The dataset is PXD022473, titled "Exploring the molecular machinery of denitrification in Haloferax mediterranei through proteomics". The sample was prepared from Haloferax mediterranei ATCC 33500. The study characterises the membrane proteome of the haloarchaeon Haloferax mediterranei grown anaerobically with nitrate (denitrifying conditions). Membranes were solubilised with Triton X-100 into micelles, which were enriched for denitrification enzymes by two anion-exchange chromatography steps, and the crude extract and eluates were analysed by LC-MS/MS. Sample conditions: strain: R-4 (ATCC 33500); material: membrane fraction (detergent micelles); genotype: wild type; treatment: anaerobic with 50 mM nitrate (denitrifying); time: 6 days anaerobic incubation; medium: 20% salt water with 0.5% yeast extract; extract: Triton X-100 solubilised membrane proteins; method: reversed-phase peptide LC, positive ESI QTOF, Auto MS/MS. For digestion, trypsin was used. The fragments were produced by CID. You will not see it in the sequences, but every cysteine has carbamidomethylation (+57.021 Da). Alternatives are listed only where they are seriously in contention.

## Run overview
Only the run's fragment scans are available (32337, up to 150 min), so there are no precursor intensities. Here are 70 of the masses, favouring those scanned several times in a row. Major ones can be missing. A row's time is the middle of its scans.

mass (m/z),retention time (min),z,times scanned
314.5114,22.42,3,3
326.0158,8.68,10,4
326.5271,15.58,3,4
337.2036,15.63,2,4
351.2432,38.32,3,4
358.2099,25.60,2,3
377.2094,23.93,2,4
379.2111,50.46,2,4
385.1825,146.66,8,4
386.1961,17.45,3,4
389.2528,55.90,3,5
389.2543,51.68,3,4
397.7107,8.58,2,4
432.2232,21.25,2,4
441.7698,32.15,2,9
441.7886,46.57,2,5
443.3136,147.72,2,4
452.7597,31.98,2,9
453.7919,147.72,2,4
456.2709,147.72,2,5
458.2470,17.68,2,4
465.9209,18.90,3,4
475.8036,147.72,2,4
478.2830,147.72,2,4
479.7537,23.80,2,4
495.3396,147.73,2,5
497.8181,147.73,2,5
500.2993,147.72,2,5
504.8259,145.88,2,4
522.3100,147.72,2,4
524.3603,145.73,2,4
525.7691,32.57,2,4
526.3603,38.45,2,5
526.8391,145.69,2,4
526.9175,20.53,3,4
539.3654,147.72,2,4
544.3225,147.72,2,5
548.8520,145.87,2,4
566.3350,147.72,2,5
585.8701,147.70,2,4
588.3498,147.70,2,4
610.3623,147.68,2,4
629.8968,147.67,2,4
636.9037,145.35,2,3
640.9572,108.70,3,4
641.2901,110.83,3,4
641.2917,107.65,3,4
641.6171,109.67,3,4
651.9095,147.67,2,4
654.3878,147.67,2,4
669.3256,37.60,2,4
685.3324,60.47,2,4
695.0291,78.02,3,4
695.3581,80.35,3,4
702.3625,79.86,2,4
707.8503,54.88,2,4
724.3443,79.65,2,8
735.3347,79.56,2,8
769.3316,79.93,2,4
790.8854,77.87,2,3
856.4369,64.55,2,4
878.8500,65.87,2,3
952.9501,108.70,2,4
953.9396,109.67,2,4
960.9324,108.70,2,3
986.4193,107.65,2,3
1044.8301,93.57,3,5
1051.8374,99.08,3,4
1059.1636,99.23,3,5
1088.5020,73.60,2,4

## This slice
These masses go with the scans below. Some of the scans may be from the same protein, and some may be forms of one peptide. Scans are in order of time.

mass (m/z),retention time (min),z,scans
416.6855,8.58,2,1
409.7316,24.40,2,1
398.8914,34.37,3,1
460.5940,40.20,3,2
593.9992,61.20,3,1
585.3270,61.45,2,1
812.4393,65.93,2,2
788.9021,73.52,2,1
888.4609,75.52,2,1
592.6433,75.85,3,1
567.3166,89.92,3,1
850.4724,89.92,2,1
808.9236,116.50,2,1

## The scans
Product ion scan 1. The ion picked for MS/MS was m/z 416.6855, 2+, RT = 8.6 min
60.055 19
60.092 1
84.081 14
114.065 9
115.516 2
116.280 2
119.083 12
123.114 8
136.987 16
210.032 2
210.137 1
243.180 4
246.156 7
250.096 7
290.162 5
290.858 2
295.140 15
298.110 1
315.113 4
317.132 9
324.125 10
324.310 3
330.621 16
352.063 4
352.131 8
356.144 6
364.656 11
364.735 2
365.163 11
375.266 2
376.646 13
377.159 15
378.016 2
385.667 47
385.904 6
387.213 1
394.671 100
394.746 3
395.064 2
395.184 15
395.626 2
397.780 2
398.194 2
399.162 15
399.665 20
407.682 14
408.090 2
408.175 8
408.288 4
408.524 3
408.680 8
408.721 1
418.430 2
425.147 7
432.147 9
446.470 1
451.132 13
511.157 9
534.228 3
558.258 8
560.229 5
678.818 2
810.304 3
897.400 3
Peptide candidates: no reliable match

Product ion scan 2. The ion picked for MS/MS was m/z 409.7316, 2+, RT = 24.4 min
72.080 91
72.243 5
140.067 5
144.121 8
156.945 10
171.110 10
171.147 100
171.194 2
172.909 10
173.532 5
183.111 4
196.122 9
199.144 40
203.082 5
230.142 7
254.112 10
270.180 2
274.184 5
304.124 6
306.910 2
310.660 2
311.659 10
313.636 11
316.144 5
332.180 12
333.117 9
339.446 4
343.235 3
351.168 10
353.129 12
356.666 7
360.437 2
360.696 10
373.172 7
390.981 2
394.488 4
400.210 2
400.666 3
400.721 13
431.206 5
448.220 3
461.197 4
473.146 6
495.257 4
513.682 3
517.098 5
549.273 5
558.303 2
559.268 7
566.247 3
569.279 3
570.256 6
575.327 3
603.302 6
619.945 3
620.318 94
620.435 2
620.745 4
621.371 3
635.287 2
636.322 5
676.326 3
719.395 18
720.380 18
Peptide candidates:
* VVATCLR (weak, 55%)
Source protein: Arsenic ABC transporter ATPase (arsA, I3R2E6), if the peptide is right
Assigned peaks: 72.08 [imm V], 171.15 [a2], 199.14 [b2], 270.18 [b3], 310.66 [y5^2], 400.72 [precursor-18^2], 431.21 [y3-17], 549.27 [y4], 603.30 [y5-17], 620.32 [y5], 719.40 [y6]

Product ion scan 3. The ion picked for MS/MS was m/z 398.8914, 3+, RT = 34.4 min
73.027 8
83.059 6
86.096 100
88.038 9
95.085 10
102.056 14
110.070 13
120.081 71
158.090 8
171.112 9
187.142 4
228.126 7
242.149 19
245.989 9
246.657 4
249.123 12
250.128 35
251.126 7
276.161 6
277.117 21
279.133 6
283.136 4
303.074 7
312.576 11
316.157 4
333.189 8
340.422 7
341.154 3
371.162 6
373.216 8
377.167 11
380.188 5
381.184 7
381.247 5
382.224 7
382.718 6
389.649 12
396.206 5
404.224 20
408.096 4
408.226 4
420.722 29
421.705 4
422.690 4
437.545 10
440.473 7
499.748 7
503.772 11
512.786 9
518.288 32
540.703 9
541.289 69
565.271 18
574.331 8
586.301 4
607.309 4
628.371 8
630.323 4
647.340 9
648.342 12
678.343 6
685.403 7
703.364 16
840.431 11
Peptide candidates:
* LGALHEGIASAR (very strong, 99%)
Source protein: Phosphomannomutase (pmm3, I3R4M6)
Assigned peaks: 86.10 [imm L/I], 102.06 [imm E], 110.07 [imm H], 158.09 [y1-17], 171.11 [b2], 242.15 [b3], 316.16 [y3-17], 333.19 [y3], 404.22 [y4], 420.72 [y8^2], 503.77 [y10-18^2], 512.79 [y10^2], 541.29 [y11^2], 574.33 [y6], 703.36 [y7], 840.43 [y8]

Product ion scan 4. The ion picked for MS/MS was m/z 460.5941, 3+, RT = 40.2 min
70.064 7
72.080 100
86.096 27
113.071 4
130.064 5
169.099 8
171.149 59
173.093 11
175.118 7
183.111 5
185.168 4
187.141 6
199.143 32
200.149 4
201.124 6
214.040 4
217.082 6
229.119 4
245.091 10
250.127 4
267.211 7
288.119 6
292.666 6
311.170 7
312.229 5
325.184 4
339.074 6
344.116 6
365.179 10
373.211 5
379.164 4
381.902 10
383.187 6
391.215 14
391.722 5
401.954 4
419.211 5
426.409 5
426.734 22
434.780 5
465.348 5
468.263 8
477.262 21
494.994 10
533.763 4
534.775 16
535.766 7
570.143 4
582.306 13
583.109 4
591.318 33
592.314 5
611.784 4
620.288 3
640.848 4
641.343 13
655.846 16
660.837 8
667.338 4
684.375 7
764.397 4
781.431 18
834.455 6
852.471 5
Peptide candidates:
* VVIDTAPTGHTLR (very strong, 99%)
Source protein: Arsenic ABC transporter ATPase (arsA, I3R2E6)
Assigned peaks: 70.06 [imm P], 72.08 [imm V], 86.10 [imm L/I], 171.15 [a2], 173.09 [int TA], 175.12 [y1], 199.14 [b2], 201.12 [int ID-28], 217.08 [int DT], 229.12 [int ID], 288.12 [int DTA], 312.23 [b3], 391.22 [y7^2], 426.73 [y8^2], 468.26 [y9-18^2], 477.26 [y9^2], 534.78 [y10^2], 582.31 [y11-18^2], 591.32 [y11^2], 640.85 [y12^2], 684.38 [y6], 764.40 [y7-17], 781.43 [y7], 834.46 [y8-18], 852.47 [y8]

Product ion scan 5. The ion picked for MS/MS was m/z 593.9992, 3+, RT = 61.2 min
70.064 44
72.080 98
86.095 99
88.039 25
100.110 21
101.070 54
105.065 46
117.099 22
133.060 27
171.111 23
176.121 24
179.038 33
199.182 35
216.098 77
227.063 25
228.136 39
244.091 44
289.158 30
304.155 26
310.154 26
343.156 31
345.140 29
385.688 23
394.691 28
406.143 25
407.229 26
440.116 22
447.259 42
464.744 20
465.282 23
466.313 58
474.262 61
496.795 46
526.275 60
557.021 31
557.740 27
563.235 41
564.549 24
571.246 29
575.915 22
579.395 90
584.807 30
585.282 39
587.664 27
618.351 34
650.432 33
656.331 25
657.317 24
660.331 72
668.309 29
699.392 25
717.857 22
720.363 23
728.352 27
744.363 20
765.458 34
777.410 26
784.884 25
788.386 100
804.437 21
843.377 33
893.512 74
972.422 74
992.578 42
Peptide candidates:
* RVPLLADQVQGEDALR (very strong, 99%)
Source protein: Arsenic ABC transporter ATPase (arsA, I3R2E6)
Assigned peaks: 70.06 [imm P], 72.08 [imm V], 86.10 [imm L/I], 88.04 [imm D], 101.07 [imm Q], 385.69 [y7-18^2], 394.69 [y7^2], 447.26 [b8^2], 466.31 [b4], 474.26 [y4], 496.80 [b9^2], 579.40 [b5], 650.43 [b6], 660.33 [y6], 765.46 [b7], 788.39 [y7], 893.51 [b8], 992.58 [b9]
Probable co-eluting peptide: SQEDAMGFFR/2 at m/z 594.26, with 216.10 [b2], 345.14 [b3], 526.28 [y4], 657.32 [y5], 728.35 [y6], 843.38 [y7], 972.42 [y8]

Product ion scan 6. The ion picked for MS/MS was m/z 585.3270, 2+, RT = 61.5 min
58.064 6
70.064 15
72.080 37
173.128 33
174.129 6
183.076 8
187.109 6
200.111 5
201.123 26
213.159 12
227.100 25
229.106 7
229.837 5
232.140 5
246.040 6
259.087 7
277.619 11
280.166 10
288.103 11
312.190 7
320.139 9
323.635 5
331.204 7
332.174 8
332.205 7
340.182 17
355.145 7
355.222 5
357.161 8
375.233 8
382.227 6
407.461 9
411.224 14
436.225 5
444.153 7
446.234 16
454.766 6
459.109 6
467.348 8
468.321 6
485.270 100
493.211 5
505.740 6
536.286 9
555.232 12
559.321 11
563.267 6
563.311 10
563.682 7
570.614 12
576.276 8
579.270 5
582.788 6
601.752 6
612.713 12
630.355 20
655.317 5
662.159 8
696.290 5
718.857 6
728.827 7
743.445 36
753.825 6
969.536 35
Peptide candidates:
* VTPELALDVGR (strong, 90%)
Source protein: Phosphomannomutase (pmm3, I3R4M6)
Assigned peaks: 70.06 [imm P], 72.08 [imm V], 173.13 [a2], 201.12 [b2], 232.14 [y2], 280.17 [y5^2], 331.20 [y3], 411.22 [int PELA], 446.23 [y4], 485.27 [y9^2], 559.32 [y5], 630.36 [y6], 743.45 [y7], 969.54 [y9]

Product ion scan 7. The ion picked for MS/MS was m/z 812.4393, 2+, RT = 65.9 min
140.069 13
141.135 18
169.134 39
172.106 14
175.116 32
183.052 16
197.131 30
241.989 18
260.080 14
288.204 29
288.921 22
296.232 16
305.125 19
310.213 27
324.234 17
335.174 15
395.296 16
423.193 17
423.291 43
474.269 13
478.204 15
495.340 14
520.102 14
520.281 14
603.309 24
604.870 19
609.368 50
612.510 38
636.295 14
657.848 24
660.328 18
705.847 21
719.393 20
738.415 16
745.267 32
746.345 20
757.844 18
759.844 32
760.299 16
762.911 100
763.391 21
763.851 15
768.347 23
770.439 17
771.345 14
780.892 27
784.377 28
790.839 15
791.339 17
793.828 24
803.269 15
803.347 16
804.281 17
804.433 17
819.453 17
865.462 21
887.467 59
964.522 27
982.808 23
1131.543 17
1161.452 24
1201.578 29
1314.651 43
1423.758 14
Relative to scan 5, the neutral mass is about 156.11 Da lighter. Shared peaks include scan 5's y4 and y6. Shifted by that mass: scan 5's b5 to 423.29 (b4 here).
Peptide candidates:
* VPLLADQVQGEDALR (very strong, 99%)
Source protein: Arsenic ABC transporter ATPase (arsA, I3R2E6)
Assigned peaks: 169.13 [a2], 175.12 [y1], 197.13 [b2], 288.20 [y2], 310.21 [b3], 423.29 [b4], 474.27 [y4], 603.31 [y5], 609.37 [b6], 657.85 [y12^2], 660.33 [y6], 762.91 [y14^2], 819.45 [b8-17], 887.47 [y8], 1201.58 [y11], 1314.65 [y12]

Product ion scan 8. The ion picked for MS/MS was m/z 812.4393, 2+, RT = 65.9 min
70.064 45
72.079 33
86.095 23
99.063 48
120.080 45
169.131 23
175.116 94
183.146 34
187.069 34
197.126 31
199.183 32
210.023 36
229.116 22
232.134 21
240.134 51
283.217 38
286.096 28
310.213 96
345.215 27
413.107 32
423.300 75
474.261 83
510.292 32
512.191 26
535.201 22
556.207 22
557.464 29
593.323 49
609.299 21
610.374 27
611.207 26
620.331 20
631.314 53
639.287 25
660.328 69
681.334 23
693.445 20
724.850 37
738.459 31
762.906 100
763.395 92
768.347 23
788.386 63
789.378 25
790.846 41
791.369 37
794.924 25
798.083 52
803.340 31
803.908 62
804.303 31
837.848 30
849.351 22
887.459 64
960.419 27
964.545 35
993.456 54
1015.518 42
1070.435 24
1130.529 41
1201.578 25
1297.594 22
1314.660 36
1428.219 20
The same precursor as scan 7 and at about the same time. The peaks in common include that scan's b4, y1, y4, y6, y8, y11, y12 and y14^2.
Peptide candidates:
* VPLLADQVQGEDALR (very strong, 99%)
Source protein: Arsenic ABC transporter ATPase (arsA, I3R2E6)
Assigned peaks: 70.06 [imm P], 72.08 [imm V], 86.10 [imm L/I], 169.13 [a2], 175.12 [y1], 197.13 [b2], 310.21 [b3], 423.30 [b4], 474.26 [y4], 510.29 [int PLLAD], 660.33 [y6], 762.91 [y14^2], 788.39 [y7], 887.46 [y8], 964.55 [b9], 1015.52 [y9], 1130.53 [y10], 1201.58 [y11], 1314.66 [y12]

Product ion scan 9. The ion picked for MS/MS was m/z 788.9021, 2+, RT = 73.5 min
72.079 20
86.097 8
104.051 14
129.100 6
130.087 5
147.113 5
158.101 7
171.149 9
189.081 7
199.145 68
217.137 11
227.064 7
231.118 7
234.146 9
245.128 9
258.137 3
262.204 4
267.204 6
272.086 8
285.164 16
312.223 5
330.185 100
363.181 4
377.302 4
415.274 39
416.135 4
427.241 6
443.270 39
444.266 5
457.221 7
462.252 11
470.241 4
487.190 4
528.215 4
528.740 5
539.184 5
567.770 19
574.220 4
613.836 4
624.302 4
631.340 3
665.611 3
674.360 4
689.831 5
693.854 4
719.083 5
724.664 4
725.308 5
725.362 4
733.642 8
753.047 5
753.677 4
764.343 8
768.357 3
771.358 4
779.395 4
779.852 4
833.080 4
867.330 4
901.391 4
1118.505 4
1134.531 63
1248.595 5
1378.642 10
Peptide candidates:
* VVMIPEEMSVVESK (very strong, 99%)
Source protein: Arsenic ABC transporter ATPase (arsA, I3R2E6)
Assigned peaks: 72.08 [imm V], 86.10 [imm L/I], 104.05 [imm M], 129.10 [y1-18], 130.09 [y1-17], 147.11 [y1], 171.15 [a2], 199.15 [b2], 231.12 [int VM], 234.15 [y2], 330.19 [b3], 363.18 [y3], 415.27 [a4], 443.27 [b4], 462.25 [y4], 567.77 [y10^2], 574.22 [int PEEMS], 624.30 [y11^2], 631.34 [y6-17], 689.83 [y12^2], 779.40 [y7], 1134.53 [y10], 1378.64 [y12]

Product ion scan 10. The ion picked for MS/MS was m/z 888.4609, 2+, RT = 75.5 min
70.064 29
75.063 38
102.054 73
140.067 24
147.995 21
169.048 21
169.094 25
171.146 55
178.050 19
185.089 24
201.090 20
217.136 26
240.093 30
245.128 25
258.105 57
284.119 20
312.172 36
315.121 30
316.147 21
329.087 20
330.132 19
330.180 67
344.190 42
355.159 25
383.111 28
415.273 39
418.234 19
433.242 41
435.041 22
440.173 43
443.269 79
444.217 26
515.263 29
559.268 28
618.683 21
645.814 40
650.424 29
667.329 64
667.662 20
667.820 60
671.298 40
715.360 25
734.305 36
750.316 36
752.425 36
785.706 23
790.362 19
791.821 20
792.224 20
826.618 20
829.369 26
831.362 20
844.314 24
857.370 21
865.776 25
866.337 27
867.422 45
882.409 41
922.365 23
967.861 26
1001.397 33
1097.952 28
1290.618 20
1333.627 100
Peptide candidates: none found

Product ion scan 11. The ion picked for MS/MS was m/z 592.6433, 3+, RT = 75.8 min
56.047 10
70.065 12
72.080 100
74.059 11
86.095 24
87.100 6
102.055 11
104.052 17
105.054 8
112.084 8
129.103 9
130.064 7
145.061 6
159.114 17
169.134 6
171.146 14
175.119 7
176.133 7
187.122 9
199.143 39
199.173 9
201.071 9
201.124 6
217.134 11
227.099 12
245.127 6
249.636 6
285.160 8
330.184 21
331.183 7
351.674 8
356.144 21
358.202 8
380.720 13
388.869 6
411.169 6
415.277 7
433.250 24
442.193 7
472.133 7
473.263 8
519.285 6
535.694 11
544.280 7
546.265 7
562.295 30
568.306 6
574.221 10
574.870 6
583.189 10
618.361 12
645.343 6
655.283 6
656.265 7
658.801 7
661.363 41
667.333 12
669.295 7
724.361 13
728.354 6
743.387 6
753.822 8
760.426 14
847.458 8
Against scan 9, this peptide measures about 199.12 Da heavier. The peaks in common include that scan's b2 and b3. Shifted by that mass, divided by the ion's charge: scan 9's y3 to 562.30 (y4 here), y4 to 661.36 (y5 here), y10^2 to 667.33 (y11^2 here).
Peptide candidates:
* VVMIPEEMSVVESK[Carbamyl]R (strong, 90%)
Source protein: Arsenic ABC transporter ATPase (arsA, I3R2E6)
Assigned peaks: 70.07 [imm P], 72.08 [imm V], 86.10 [imm L/I], 87.10 [imm L/I isotope], 102.06 [imm E], 104.05 [imm M], 171.15 [a2], 175.12 [y1], 199.14 [b2], 217.13 [y3^2], 330.18 [b3], 331.18 [y5^2], 356.14 [int PEE], 380.72 [y6^2], 433.25 [y3], 544.28 [y4-18], 562.30 [y4], 574.22 [int PEEMS], 658.80 [y11-17^2], 661.36 [y5], 667.33 [y11^2], 760.43 [y6], 847.46 [y7]

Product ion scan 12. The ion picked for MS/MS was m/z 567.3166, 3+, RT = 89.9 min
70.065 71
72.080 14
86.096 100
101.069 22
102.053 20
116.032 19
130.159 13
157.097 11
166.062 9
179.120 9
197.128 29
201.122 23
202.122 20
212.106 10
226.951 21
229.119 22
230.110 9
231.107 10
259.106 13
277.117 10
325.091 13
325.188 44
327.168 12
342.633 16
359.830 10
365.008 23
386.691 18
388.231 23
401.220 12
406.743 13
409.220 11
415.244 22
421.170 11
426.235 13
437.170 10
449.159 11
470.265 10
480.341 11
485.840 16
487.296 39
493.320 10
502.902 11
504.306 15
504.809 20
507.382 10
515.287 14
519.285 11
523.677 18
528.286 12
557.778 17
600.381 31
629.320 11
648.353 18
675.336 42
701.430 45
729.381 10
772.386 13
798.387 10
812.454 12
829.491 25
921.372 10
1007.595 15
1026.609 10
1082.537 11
Peptide candidates:
* LDEFGIPVQTLVVNR (very strong, 99%)
Source protein: Arsenic ABC transporter ATPase (arsA, I3R2E6)
Assigned peaks: 70.07 [imm P], 72.08 [imm V], 86.10 [imm L/I], 101.07 [imm Q], 197.13 [int PV], 201.12 [a2], 229.12 [b2], 259.11 [int EF-18], 277.12 [int EF], 325.19 [int PVQ], 388.23 [y3], 415.24 [y7^2], 426.24 [int PVQT], 470.27 [y4-17], 487.30 [y4], 504.31 [y9-18^2], 600.38 [y5], 675.34 [b6], 701.43 [y6], 772.39 [b7], 812.45 [y7-17], 829.49 [y7], 1007.60 [y9-18], 1082.54 [b10-18]

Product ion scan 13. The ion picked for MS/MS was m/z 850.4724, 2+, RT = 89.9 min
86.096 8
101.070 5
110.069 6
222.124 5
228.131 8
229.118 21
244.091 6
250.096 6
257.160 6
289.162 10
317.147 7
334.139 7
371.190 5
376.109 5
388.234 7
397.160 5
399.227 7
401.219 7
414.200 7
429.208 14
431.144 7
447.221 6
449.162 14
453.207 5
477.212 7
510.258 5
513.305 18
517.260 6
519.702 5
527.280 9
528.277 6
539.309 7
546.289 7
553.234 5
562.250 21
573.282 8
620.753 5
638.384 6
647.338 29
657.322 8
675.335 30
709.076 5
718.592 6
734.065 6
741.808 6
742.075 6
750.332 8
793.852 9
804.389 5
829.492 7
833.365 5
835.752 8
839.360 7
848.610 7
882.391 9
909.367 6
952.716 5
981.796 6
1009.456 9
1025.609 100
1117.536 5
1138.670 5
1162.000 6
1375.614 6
The same neutral mass as scan 12, at another charge and at about the same time. Recurring here: scan 12's b2, b6, y3 and y7.
Peptide candidates:
* LDEFGIPVQTLVVNR (strong, 90%)
Source protein: Arsenic ABC transporter ATPase (arsA, I3R2E6)
Assigned peaks: 86.10 [imm L/I], 101.07 [imm Q], 229.12 [b2], 289.16 [y2], 334.14 [int EFG], 388.23 [y3], 447.22 [int EFGI], 513.31 [y9^2], 562.25 [b5], 638.38 [int PVQTLV], 647.34 [a6], 657.32 [b6-18], 675.34 [b6], 829.49 [y7], 1025.61 [y9]

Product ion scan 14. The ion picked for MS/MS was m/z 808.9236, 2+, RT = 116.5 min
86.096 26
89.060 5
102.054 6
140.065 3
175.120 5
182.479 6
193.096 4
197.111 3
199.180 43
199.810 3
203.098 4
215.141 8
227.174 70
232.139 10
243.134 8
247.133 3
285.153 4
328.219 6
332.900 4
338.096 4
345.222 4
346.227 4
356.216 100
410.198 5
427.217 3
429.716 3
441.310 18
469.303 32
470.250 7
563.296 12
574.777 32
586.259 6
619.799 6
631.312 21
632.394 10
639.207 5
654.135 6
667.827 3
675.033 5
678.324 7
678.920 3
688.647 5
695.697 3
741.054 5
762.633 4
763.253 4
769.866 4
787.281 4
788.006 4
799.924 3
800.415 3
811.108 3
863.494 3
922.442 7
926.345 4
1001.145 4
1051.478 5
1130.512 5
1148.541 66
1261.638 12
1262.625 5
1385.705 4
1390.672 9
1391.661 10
Peptide candidates:
* LLELPELMDSMLGR (very strong, 99%)
Source protein: Arsenic ABC transporter ATPase (arsA, I3R2E6)
Assigned peaks: 86.10 [imm L/I], 102.05 [imm E], 175.12 [y1], 199.18 [a2], 227.17 [b2], 232.14 [y2], 243.13 [int LE], 328.22 [a3], 345.22 [y3], 356.22 [b3], 469.30 [b4], 563.30 [y5], 574.78 [y10^2], 631.31 [y11^2], 678.32 [y6], 799.92 [precursor-18^2], 800.42 [precursor-17^2], 922.44 [y8], 1051.48 [y9], 1130.51 [y10-18], 1148.54 [y10], 1261.64 [y11], 1385.71 [b12], 1390.67 [y12]

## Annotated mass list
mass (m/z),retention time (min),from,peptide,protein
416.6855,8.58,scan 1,unknown,-
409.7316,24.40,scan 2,VVATCLR (uncertain),"arsA, if the peptide is right"
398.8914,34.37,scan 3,LGALHEGIASAR,pmm3
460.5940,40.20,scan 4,VVIDTAPTGHTLR,arsA
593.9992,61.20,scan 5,RVPLLADQVQGEDALR,arsA
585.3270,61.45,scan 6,VTPELALDVGR,pmm3
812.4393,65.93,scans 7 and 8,VPLLADQVQGEDALR,arsA
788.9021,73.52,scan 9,VVMIPEEMSVVESK,arsA
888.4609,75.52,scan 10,unknown,-
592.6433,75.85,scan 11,VVMIPEEMSVVESK[Carbamyl]R,arsA
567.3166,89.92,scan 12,LDEFGIPVQTLVVNR,arsA
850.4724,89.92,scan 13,LDEFGIPVQTLVVNR,arsA
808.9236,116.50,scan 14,LLELPELMDSMLGR,arsA

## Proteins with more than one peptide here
- Scans 3 and 6: 2 peptides of Phosphomannomutase (pmm3, I3R4M6). These scans cover residues 17-27 and 302-313 of its 453 residues.
- Scans 4, 5, 7, 8, 9, 11, 12, 13 and 14: 7 peptides of Arsenic ABC transporter ATPase (arsA, I3R2E6). These scans cover residues 214-240, 297-311, 316-330 and 382-397 of its 404 residues. Scan 2 may belong here too.